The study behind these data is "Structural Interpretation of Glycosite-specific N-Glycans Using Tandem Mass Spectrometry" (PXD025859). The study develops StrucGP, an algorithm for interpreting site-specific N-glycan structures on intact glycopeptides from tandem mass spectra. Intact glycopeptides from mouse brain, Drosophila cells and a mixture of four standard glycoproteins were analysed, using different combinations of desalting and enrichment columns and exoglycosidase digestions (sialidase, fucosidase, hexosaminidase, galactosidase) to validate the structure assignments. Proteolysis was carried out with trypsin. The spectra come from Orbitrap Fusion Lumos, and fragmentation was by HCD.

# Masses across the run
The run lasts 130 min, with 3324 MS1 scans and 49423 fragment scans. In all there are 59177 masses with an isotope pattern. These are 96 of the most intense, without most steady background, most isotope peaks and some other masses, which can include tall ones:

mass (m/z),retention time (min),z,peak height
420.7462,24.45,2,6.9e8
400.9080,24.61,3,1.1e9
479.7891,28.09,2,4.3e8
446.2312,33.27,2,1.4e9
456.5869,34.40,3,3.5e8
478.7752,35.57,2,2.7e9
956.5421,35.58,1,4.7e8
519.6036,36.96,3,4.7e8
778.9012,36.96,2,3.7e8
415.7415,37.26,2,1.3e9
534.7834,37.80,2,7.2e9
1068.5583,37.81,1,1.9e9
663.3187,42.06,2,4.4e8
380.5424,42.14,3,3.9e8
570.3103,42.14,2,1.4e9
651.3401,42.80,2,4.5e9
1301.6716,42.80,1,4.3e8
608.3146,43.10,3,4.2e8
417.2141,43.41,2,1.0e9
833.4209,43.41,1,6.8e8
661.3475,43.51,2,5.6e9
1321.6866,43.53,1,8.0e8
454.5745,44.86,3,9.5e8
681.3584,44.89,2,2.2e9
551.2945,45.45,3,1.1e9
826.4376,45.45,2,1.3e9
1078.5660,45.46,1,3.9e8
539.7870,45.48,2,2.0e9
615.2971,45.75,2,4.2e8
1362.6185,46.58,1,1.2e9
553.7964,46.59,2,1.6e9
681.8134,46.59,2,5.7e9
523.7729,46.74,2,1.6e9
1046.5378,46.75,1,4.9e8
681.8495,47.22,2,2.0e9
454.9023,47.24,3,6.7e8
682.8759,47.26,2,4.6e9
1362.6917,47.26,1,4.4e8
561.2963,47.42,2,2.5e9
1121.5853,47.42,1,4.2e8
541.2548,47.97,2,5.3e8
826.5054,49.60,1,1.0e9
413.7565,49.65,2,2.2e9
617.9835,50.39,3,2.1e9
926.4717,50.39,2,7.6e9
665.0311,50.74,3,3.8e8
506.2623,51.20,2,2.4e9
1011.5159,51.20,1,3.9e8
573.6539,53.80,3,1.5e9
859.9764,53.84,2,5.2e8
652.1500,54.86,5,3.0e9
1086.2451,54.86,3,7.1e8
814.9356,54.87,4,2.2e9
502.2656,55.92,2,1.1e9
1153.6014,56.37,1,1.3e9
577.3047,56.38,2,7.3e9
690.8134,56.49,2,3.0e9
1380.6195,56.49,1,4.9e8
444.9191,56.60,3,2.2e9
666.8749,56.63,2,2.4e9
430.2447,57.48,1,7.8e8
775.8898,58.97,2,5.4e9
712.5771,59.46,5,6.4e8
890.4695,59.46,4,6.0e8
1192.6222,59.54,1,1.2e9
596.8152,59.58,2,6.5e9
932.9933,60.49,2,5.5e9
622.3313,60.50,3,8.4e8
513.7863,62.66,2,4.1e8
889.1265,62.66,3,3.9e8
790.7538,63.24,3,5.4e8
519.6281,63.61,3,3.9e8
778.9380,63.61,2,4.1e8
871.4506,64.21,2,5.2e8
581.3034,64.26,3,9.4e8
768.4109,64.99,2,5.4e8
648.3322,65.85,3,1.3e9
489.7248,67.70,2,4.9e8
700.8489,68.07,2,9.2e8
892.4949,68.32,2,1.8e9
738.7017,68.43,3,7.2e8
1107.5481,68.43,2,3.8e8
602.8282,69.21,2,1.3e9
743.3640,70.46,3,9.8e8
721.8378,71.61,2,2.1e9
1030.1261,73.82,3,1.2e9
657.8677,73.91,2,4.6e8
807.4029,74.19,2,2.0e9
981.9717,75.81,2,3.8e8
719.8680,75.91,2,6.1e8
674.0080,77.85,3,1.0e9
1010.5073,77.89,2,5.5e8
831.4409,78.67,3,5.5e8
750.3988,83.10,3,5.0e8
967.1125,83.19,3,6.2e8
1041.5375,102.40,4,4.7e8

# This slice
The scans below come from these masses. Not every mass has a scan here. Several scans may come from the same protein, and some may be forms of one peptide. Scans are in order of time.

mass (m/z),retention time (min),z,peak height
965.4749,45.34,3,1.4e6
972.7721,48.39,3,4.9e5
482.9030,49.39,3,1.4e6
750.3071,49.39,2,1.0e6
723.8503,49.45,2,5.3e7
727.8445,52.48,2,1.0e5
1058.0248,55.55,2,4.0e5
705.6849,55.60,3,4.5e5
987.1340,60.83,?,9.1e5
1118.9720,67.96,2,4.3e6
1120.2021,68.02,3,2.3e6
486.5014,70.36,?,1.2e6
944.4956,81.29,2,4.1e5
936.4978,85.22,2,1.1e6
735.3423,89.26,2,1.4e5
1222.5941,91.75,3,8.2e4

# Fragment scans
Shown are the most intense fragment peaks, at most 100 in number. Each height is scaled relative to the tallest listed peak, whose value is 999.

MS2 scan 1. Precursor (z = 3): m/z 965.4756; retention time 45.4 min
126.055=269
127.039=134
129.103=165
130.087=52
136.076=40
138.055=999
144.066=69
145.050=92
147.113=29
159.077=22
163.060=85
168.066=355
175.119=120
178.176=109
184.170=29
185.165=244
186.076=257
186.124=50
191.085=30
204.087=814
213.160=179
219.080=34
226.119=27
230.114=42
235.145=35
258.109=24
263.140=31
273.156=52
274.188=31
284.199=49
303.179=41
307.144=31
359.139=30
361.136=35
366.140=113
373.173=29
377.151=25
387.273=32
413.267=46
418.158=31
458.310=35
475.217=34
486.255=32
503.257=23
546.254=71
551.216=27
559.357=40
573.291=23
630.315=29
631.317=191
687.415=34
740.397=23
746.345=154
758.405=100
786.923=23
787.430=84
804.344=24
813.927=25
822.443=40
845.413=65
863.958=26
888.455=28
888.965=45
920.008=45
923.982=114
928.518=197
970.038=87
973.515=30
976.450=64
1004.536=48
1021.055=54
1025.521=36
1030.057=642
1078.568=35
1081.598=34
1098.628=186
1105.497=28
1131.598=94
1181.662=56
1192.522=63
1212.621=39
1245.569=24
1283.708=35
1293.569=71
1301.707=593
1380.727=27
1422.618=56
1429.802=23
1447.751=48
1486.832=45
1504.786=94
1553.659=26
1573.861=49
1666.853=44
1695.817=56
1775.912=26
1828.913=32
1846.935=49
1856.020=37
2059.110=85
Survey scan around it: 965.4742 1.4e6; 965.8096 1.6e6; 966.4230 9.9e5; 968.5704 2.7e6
Candidate: IVASDSGKPSLN[+1038.3751]QTALVR
Match probability: 0.90
Source protein: Protocadherin-9 (PCDH9, Q9HC56, Homo sapiens)
Identified fragments:
138.055 → HexNAc fragment oxonium
144.066 → HexNAc fragment oxonium
159.077 → AS internal
168.066 → HexNAc-2H2O oxonium
175.119 → y1
185.165 → a2
186.076 → HexNAc-H2O oxonium
186.124 → GK internal
204.087 → HexNAc oxonium
213.160 → b2
230.114 → QT internal
273.156 → SGK internal
274.188 → y2
284.199 → b3
361.136 → ASDS internal
366.140 → HexHexNAc oxonium
373.173 → VASD internal
387.273 → y3
458.310 → y4
486.255 → b5
559.357 → y5
573.291 → b6
630.315 → b7
687.415 → y6
740.397 → b8-H2O
758.405 → b8
786.923 → y15(2+)
813.927 → y16-NH3(2+)
822.443 → y16(2+)
928.518 → Y0(2+)
1030.057 → Y1(2+)
1081.598 → y10-NH3
1098.628 → y10
1131.598 → Y2(2+)
1212.621 → Y3(2+)
1380.727 → b14-H2O
1856.020 → Y0
2059.110 → Y1

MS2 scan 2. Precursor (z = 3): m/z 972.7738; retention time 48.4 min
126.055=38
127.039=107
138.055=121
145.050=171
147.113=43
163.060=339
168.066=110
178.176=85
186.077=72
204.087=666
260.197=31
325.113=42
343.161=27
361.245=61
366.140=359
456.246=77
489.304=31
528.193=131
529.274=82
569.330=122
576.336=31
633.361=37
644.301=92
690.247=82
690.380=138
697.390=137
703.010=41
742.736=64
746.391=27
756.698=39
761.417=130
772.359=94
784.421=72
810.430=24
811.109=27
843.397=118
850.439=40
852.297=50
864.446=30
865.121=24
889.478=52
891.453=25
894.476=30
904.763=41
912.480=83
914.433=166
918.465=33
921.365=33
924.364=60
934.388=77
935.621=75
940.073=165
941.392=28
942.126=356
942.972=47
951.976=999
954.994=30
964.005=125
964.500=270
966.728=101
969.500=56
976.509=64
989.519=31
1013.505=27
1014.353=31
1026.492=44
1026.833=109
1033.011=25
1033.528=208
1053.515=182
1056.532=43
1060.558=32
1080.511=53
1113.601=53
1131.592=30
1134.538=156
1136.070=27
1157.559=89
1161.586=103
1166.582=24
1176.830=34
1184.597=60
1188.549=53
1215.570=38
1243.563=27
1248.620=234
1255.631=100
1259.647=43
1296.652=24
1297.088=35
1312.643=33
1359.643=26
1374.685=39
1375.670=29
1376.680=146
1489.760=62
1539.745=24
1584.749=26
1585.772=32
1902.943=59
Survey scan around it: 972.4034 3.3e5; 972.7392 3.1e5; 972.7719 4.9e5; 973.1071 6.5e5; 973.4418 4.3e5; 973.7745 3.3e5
Candidate: INTTIGSVAAQDPDAAR carrying about 1216 Da of N-glycan of unsettled composition
Match probability: 0.90
Source protein: Cadherin-6 (Cdh6, P97326)
Identified fragments:
138.055 → HexNAc fragment oxonium
168.066 → HexNAc-2H2O oxonium
186.077 → HexNAc-H2O oxonium
204.087 → HexNAc oxonium
366.140 → HexHexNAc oxonium
528.193 → Hex2HexNAc oxonium
529.274 → y5
644.301 → y6
756.698 → Y3(3+)
772.359 → y7
843.397 → y8
850.439 → Y0(2+)
914.433 → y9
951.976 → Y1(2+)
1013.505 → y10
1053.515 → Y2(2+)
1134.538 → Y3(2+)
1157.559 → y12
1215.570 → Y4(2+)
1902.943 → Y1

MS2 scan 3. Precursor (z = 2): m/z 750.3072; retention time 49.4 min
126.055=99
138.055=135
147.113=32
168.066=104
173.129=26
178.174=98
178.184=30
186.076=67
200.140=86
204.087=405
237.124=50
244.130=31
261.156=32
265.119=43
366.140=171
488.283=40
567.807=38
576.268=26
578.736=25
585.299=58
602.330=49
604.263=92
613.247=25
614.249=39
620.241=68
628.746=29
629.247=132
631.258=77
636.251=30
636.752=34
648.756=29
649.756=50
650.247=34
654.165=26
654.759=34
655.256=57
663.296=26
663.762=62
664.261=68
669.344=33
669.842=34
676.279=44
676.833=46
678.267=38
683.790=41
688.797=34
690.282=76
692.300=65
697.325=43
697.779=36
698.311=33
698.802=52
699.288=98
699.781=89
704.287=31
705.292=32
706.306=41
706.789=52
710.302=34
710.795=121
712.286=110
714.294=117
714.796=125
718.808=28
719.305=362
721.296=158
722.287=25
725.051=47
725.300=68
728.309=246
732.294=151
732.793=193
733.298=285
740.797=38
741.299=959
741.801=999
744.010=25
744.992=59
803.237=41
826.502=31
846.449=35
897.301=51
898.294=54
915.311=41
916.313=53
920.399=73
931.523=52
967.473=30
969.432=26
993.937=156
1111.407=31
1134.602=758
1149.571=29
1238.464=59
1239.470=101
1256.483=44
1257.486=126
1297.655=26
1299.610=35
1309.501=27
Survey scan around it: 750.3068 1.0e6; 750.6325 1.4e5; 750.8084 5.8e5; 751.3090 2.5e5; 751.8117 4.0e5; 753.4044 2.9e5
Candidate: no peptide assigned

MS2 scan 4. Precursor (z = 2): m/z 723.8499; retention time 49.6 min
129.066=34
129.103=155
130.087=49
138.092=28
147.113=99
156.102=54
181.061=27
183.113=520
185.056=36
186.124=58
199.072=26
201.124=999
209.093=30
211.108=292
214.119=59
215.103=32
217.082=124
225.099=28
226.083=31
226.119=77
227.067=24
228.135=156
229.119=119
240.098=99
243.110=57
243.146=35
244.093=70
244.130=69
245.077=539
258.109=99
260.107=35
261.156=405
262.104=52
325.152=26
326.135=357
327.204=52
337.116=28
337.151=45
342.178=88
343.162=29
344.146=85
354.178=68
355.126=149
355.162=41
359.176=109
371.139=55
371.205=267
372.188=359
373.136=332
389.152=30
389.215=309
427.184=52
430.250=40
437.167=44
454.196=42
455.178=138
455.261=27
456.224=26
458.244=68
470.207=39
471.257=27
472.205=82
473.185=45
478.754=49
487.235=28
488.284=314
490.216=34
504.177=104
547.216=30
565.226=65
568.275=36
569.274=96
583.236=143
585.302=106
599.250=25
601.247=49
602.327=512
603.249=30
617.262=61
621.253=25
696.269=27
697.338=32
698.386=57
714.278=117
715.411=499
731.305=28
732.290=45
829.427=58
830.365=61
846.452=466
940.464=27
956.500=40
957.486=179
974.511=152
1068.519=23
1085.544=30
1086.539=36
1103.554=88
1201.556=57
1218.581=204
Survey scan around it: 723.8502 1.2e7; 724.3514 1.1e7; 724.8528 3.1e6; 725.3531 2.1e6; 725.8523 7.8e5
Candidate: EVDEQMLNVQNK
Match probability: 0.99
Source protein: Tubulin beta-2A chain (Tubb2a, Q7TMM9) (or a close relative)
Identified fragments:
129.103 → y1-H2O
130.087 → y1-NH3
147.113 → y1
186.124 → NV-CO internal
201.124 → a2
211.108 → b2-H2O
214.119 → NV internal
215.103 → VD internal
217.082 → DE-CO internal
227.067 → DE-H2O internal
228.135 → LN internal
229.119 → b2
240.098 → EQ-H2O internal
243.110 → QN internal
243.146 → y2-H2O
244.130 → y2-NH3
245.077 → DE internal
258.109 → EQ internal
260.107 → QM internal
261.156 → y2
326.135 → b3-H2O
327.204 → LNV internal
342.178 → NVQ internal
344.146 → b3
355.126 → DEQ-H2O internal
359.176 → MLN internal
371.139 → EQM-H2O internal
371.205 → y3-H2O
372.188 → y3-NH3
373.136 → DEQ internal
389.152 → EQM internal
389.215 → y3
455.178 → b4-H2O
455.261 → LNVQ internal
456.224 → NVQN internal
458.244 → MLNV internal
471.257 → y4-NH3
472.205 → VDEQ internal
473.185 → b4
487.235 → QMLN internal
488.284 → y4
504.177 → DEQM internal
583.236 → b5-H2O
585.302 → y5-NH3
601.247 → b5
602.327 → y5
698.386 → y6-NH3
714.278 → b6-H2O
715.411 → y6
732.290 → b6
829.427 → y7-NH3
846.452 → y7
957.486 → y8-NH3
974.511 → y8
1085.544 → y9-H2O
1086.539 → y9-H2O M+1
1103.554 → y9
1201.556 → y10-NH3
1218.581 → y10

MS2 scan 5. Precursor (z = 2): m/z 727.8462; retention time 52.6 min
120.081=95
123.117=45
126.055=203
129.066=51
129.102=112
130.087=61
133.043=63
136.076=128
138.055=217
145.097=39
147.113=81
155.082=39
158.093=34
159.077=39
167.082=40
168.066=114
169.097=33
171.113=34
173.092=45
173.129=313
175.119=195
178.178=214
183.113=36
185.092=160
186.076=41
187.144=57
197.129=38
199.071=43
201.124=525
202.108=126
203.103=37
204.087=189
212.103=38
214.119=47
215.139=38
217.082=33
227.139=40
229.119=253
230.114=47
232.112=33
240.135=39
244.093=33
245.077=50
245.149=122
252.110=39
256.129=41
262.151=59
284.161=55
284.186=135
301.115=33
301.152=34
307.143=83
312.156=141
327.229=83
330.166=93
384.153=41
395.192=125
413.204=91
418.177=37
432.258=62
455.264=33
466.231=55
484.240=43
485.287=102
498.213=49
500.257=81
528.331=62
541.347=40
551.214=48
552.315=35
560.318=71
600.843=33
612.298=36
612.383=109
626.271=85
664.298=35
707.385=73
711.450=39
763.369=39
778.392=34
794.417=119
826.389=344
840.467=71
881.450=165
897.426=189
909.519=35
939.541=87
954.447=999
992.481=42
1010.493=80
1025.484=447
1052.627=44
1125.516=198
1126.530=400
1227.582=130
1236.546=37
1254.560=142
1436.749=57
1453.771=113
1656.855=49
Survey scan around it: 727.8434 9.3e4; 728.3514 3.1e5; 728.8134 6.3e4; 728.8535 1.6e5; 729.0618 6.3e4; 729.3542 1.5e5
Candidate: SLEDESSFQAVSR
Match probability: 0.99
Source protein: Arf-GAP with GTPase, ANK repeat and PH domain-containing protein 2 (Agap2, Q3UHD9)
Identified fragments:
120.081 → immonium F
158.093 → y1-NH3
173.129 → a2
175.119 → y1
183.113 → b2-H2O
201.124 → b2
262.151 → y2
312.156 → b3-H2O
330.166 → b3
432.258 → y4
560.318 → y5
707.385 → y6
794.417 → y7
881.450 → y8
992.481 → y9-H2O
1010.493 → y9
1125.516 → y10
1236.546 → y11-H2O
1254.560 → y11

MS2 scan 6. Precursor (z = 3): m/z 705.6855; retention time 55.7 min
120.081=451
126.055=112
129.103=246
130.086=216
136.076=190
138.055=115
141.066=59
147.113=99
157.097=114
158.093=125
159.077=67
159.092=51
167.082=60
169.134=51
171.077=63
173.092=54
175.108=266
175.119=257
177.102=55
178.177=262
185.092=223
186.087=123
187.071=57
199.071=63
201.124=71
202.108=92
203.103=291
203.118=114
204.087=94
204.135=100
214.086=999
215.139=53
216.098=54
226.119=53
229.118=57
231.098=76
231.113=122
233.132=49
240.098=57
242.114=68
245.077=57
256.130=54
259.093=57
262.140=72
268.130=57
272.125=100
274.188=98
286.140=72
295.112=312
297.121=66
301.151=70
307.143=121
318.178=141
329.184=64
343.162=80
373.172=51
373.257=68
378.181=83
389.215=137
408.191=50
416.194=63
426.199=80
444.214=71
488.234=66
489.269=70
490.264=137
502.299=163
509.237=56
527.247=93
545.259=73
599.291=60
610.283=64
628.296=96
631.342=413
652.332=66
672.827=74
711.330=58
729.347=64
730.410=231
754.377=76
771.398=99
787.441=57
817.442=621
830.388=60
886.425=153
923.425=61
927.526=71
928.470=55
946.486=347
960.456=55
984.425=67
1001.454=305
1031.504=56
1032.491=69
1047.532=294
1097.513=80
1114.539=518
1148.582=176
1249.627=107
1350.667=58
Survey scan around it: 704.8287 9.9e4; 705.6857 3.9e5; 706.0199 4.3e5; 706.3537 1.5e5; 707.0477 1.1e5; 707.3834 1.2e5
Candidate: TTSTATTTTTTTESVEEVVR
Match probability: 0.99
Source protein: Amyloid-beta precursor protein (App, P12023)
Identified fragments:
158.093 → y1-NH3
175.108 → a2
175.119 → y1
185.092 → b2-H2O
203.103 → b2
262.140 → a3
272.125 → b3-H2O
274.188 → y2
373.172 → b4-H2O
373.257 → y3
444.214 → b5-H2O
502.299 → y4
545.259 → b6-H2O
631.342 → y5
730.410 → y6
817.442 → y7
928.470 → y8-H2O
946.486 → y8
1047.532 → y9
1148.582 → y10
1249.627 → y11
1350.667 → y12

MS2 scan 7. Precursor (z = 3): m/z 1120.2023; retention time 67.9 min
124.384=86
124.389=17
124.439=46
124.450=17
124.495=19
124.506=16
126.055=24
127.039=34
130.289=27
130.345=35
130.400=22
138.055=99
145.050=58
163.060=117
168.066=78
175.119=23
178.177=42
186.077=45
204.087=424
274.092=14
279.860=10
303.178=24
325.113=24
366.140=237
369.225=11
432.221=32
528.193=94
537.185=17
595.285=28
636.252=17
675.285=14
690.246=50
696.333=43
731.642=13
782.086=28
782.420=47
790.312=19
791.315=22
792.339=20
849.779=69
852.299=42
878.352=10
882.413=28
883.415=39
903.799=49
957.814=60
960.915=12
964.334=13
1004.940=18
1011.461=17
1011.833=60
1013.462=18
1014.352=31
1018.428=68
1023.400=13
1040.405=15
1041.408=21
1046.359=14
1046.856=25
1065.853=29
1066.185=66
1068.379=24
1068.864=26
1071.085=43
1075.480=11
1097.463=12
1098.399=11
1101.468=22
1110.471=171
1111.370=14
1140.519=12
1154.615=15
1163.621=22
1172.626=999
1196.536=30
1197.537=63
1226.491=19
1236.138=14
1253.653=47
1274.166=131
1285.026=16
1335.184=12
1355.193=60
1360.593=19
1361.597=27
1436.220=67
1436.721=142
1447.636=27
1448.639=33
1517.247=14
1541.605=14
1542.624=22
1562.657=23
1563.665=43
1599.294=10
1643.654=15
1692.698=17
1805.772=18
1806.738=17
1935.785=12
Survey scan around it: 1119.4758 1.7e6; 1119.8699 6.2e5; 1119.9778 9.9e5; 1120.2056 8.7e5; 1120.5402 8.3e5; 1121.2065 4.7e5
Candidate: TVAGGLPGAGLFGPKNDLEDYDADSDFEVLM[+15.9949]K as its M+1 isotope
Match probability: 0.35
Next best: TVAGGLPGAGLFGPKN[+0.9840]DLEDYDADSDFEVLM[+15.9949]K (prob. 0.20)
Either deamidation, or the instrument picked a heavier isotope.
Source protein: Ryanodine receptor 2 (RYR2, Q92736, Homo sapiens), if the peptide is right
Identified fragments, taking the likeliest candidate:
782.420 → y6
960.915 → y16(2+)
1448.639 → y12
1563.665 → y13
1692.698 → y14

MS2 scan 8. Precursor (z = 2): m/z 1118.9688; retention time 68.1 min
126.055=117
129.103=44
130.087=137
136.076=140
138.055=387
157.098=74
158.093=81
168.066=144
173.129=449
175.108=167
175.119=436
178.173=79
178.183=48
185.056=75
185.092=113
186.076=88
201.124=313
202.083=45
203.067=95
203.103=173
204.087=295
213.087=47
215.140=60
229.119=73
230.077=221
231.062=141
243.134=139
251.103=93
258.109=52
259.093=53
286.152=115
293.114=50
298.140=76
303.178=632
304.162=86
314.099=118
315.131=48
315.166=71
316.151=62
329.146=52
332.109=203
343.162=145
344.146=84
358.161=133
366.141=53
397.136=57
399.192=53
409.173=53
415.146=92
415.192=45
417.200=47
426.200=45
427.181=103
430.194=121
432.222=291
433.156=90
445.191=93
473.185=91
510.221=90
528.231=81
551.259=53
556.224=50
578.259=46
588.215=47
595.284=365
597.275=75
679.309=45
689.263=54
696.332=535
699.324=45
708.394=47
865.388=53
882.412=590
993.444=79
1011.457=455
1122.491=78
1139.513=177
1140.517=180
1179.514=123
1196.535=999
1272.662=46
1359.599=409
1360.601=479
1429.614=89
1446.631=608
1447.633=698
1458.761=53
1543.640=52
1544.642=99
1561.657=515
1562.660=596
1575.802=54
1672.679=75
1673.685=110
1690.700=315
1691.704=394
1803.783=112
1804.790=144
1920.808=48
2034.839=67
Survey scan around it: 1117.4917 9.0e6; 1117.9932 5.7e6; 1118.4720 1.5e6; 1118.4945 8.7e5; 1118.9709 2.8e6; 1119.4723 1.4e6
Candidate: TTN[+0.9840]DLEDSYGQEWTYEQR as its M+1 isotope
Match probability: 0.90
Source protein: Sodium/potassium-transporting ATPase subunit alpha-2 (Atp1a2, Q6PIE5)
Identified fragments:
136.076 → immonium Y
158.093 → y1-NH3
175.108 → a2
175.119 → y1
185.056 → DS-H2O internal
185.092 → b2-H2O
201.124 → DL-CO internal
203.067 → DS internal
203.103 → b2
215.140 → LE-CO internal
229.119 → DL internal
231.062 → N[+0.9840]D internal
243.134 → LE internal
251.103 → SY internal
258.109 → QE internal
286.152 → y2-NH3
293.114 → YE internal
303.178 → y2
314.099 → TN[+0.9840]D-H2O internal
315.131 → GQE internal
332.109 → TN[+0.9840]D internal
344.146 → N[+0.9840]DL internal
358.161 → DLE internal
415.146 → b4-H2O
415.192 → y3-NH3
432.222 → y3
433.156 → b4
445.191 → TN[+0.9840]DL internal
473.185 → N[+0.9840]DLE internal
528.231 → b5-H2O
578.259 → y4-NH3
595.284 → y4
679.309 → y5-NH3
696.332 → y5
865.388 → y6-NH3
882.412 → y6
993.444 → y7-H2O
1011.457 → y7
1122.491 → y8-NH3
1139.513 → y8
1140.517 → y8 M+1
1179.514 → y9-NH3
1196.535 → y9
1359.599 → y10
1360.601 → y10 M+1
1429.614 → y11-NH3
1446.631 → y11
1447.633 → y11 M+1
1543.640 → y12-H2O
1544.642 → y12-NH3
1561.657 → y12
1562.660 → y12 M+1
1672.679 → y13-H2O
1673.685 → y13-NH3
1690.700 → y13
1691.704 → y13 M+1
1803.783 → y14
1804.790 → y14 M+1

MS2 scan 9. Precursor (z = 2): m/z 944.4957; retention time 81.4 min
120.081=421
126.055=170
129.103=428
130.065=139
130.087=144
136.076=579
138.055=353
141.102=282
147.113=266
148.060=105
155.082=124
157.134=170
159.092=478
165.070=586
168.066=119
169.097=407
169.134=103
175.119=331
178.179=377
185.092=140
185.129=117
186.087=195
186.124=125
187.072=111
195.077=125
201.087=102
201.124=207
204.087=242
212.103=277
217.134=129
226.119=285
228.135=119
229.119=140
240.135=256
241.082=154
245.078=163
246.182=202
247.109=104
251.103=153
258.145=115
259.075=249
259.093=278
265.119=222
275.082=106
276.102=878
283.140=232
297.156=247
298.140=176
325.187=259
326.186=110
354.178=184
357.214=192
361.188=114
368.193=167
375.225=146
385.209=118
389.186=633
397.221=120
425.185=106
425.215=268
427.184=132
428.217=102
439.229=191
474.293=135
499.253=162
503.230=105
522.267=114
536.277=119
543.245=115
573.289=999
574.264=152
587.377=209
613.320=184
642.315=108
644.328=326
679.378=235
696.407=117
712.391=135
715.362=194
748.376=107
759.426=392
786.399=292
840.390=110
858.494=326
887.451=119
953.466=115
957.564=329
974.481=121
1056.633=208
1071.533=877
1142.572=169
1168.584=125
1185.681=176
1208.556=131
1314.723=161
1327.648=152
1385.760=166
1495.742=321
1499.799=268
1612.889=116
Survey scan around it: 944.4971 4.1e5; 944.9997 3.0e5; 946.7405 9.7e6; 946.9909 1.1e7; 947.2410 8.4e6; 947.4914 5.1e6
Candidate: M[+15.9949]QLNAEEVVVGDLVEVK
Match probability: 0.50
Next best: M[+15.9949]QINAEEVVVGDLVEVK (prob. 0.50)
Mass alone cannot separate the I and L versions.
Source protein: Sodium/potassium-transporting ATPase subunit alpha-2 (Atp1a2, Q6PIE5) (or a close relative)
Identified fragments, taking the likeliest candidate:
129.103 → y1-H2O
130.087 → y1-NH3
147.113 → y1
212.103 → b2-CH4SO
246.182 → y2
259.075 → b2-NH3
276.102 → b2
325.187 → b3-CH4SO
357.214 → y3-H2O
361.188 → a3
375.225 → y3
385.209 → VGDL internal
389.186 → b3
428.217 → LNAE internal
439.229 → b4-CH4SO
474.293 → y4
503.230 → b4
574.264 → b5
587.377 → y5
759.426 → y7
858.494 → y8
957.564 → y9
1056.633 → y10
1185.681 → y11
1314.723 → y12
1385.760 → y13
1495.742 → b14-H2O
1499.799 → y14
1612.889 → y15

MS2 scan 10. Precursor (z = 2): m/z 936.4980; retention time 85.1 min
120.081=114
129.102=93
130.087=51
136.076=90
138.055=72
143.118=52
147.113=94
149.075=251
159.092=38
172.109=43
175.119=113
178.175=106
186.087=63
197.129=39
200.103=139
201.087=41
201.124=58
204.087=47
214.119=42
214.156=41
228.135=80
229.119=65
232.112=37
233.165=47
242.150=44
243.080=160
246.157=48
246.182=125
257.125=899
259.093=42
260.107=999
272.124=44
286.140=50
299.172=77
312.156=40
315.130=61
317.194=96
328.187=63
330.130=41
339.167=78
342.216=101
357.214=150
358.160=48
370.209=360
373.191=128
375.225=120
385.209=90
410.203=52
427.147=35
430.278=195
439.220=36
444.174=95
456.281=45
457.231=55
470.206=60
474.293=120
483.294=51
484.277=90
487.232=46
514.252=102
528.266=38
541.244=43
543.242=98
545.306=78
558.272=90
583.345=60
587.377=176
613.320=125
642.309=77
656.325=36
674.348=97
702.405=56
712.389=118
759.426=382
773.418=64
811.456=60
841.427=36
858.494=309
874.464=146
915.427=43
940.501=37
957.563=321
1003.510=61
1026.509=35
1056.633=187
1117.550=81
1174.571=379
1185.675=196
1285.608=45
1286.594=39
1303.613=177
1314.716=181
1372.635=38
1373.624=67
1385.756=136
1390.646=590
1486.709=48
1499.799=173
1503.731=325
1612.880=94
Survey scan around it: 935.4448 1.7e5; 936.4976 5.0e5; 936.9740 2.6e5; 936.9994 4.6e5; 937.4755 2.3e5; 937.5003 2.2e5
Candidate: MQLNAEEVVVGDLVEVK
Match probability: 0.50
Next best: MQINAEEVVVGDLVEVK (prob. 0.50)
Mass alone cannot separate the I and L versions.
Source protein: Sodium/potassium-transporting ATPase subunit alpha-2 (Atp1a2, Q6PIE5) (or a close relative)
Identified fragments, taking the likeliest candidate:
129.102 → y1-H2O
130.087 → y1-NH3
147.113 → y1
232.112 → a2
243.080 → b2-NH3
246.182 → y2
260.107 → b2
272.124 → VGD internal
286.140 → GDL internal
299.172 → LNA internal
315.130 → NAE internal
328.187 → EVV internal
330.130 → AEE internal
357.214 → y3-H2O
358.160 → EEV internal
373.191 → b3
375.225 → y3
385.209 → VGDL internal
444.174 → NAEE internal
456.281 → y4-H2O
457.231 → EEVV internal
470.206 → b4-NH3
474.293 → y4
487.232 → b4
541.244 → b5-NH3
558.272 → b5
587.377 → y5
702.405 → y6
759.426 → y7
858.494 → y8
915.427 → b8
957.563 → y9
1056.633 → y10
1185.675 → y11
1285.608 → b12
1314.716 → y12
1385.756 → y13
1499.799 → y14
1612.880 → y15

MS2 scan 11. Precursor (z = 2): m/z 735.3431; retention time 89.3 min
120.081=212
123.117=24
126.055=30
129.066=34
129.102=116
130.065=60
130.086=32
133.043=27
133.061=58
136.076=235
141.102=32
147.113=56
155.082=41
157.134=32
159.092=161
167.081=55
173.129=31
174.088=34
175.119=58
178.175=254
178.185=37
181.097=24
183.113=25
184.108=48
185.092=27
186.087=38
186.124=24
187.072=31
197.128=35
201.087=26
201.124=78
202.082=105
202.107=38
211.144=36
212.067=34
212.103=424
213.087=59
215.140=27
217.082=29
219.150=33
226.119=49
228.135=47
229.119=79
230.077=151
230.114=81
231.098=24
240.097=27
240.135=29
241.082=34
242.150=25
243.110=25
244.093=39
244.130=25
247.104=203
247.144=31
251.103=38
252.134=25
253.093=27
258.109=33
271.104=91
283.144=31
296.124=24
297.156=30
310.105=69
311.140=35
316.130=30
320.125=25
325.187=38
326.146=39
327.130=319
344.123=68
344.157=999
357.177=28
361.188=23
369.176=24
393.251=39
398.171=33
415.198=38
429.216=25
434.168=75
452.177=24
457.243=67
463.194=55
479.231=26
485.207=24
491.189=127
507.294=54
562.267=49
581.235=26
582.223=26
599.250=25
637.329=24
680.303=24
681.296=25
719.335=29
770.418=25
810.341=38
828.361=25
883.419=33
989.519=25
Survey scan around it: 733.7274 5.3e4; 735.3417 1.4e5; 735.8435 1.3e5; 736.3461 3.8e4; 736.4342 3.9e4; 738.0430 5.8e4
Candidate: NSSYFVEWIPNN
Match probability: 0.99
Source protein: Tubulin beta-2A chain (Tubb2a, Q7TMM9) (or a close relative)
Identified fragments:
120.081 → immonium F
133.061 → y1
136.076 → immonium Y
159.092 → immonium W
174.088 → a2
184.108 → PN-CO internal
201.124 → VE-CO internal
202.082 → b2
211.144 → IP internal
212.103 → PN internal
219.150 → FV-CO internal
229.119 → VE internal
230.077 → y2-NH3
247.104 → y2
247.144 → FV internal
251.103 → SY internal
271.104 → b3-H2O
283.144 → YF-CO internal
311.140 → YF internal
316.130 → EW internal
325.187 → IPN internal
326.146 → y3-H2O
327.130 → y3-NH3
344.157 → y3
398.171 → SYF internal
415.198 → VEW internal
429.216 → EWI internal
434.168 → b4-H2O
452.177 → b4
457.243 → y4
485.207 → SSYF internal
562.267 → FVEW internal
581.235 → b5-H2O
582.223 → b5-NH3
599.250 → b5
680.303 → b6-H2O
681.296 → b6-NH3
810.341 → b7-NH3

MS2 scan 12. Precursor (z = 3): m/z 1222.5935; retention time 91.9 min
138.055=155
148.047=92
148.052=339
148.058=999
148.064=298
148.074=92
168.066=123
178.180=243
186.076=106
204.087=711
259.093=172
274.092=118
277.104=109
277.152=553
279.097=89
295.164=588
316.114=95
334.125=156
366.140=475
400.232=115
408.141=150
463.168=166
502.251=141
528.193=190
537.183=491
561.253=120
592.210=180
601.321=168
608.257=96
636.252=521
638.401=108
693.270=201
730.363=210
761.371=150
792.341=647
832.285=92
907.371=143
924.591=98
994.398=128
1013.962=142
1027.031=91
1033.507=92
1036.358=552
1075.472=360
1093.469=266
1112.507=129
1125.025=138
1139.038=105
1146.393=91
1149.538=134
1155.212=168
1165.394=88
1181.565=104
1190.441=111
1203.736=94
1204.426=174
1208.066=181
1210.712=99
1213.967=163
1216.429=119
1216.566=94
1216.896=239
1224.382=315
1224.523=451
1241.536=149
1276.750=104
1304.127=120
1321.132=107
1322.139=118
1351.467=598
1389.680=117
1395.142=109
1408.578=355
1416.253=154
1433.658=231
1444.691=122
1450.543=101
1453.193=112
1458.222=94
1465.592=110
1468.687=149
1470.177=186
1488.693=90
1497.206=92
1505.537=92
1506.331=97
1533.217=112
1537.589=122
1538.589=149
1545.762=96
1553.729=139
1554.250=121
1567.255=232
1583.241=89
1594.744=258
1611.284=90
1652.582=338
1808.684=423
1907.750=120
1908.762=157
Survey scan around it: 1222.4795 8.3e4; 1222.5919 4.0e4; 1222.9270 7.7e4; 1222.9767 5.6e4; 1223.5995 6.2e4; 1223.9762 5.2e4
Candidate: VSDTVVEPYNATLSVHQLVENTDETYSIDNEAL
Match probability: 0.90
Source protein: Tubulin beta-2A chain (Tubb2a, Q7TMM9)
Identified fragments:
502.251 → b5
561.253 → y5
601.321 → b6
730.363 → b7
761.371 → y7
1027.031 → b19(2+)
1139.038 → y20(2+)
1216.566 → precursor-H2O(3+)
1216.896 → precursor-NH3(3+)
1321.132 → b24(2+)
1389.680 → b13
1444.691 → b26-NH3(2+)
1453.193 → b26(2+)
1468.687 → y26(2+)
1533.217 → y27(2+)

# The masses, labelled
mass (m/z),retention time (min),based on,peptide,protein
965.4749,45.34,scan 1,IVASDSGKPSLN[+1038.3751]QTALVR,PCDH9
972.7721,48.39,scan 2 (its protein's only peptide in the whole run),INTTIGSVAAQDPDAAR carrying about 1216 Da of N-glycan of unsettled composition,Cdh6 (rests on one peptide)
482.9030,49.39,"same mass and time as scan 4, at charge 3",EVDEQMLNVQNK,Tubb2a (or a close relative)
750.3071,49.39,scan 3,not assigned,-
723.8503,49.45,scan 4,EVDEQMLNVQNK,Tubb2a (or a close relative)
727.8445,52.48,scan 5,SLEDESSFQAVSR,Agap2
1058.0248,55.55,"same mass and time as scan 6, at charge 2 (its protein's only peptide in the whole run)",TTSTATTTTTTTESVEEVVR,App (rests on one peptide)
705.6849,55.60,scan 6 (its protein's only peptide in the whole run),TTSTATTTTTTTESVEEVVR,App (rests on one peptide)
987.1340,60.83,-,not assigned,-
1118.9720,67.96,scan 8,TTN[+0.9840]DLEDSYGQEWTYEQR as its M+1 isotope,Atp1a2
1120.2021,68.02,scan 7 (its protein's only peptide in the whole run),TVAGGLPGAGLFGPKNDLEDYDADSDFEVLM[+15.9949]K as its M+1 isotope (only a guess),"RYR2, if the peptide is right (rests on one peptide)"
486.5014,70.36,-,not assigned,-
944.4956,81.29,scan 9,M[+15.9949]QLNAEEVVVGDLVEVK (I or L uncertain),Atp1a2 (or a close relative)
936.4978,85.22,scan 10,MQLNAEEVVVGDLVEVK (I or L uncertain),Atp1a2 (or a close relative)
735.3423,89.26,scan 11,NSSYFVEWIPNN,Tubb2a (or a close relative)
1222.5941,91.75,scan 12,VSDTVVEPYNATLSVHQLVENTDETYSIDNEAL,Tubb2a

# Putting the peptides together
- Scans 4, 11 and 12: 3 peptides of Tubulin beta-2A chain (Tubb2a, Q7TMM9). These scans cover residues 175-207 and 325-348 of its 445 residues. 2 of the peptides could also come from a close relative.
- Scans 8, 9 and 10: 2 peptides of Sodium/potassium-transporting ATPase subunit alpha-2 (Atp1a2, Q6PIE5). These scans cover residues 176-192 and 891-908 of its 1020 residues. 1 of the peptides could also come from a close relative.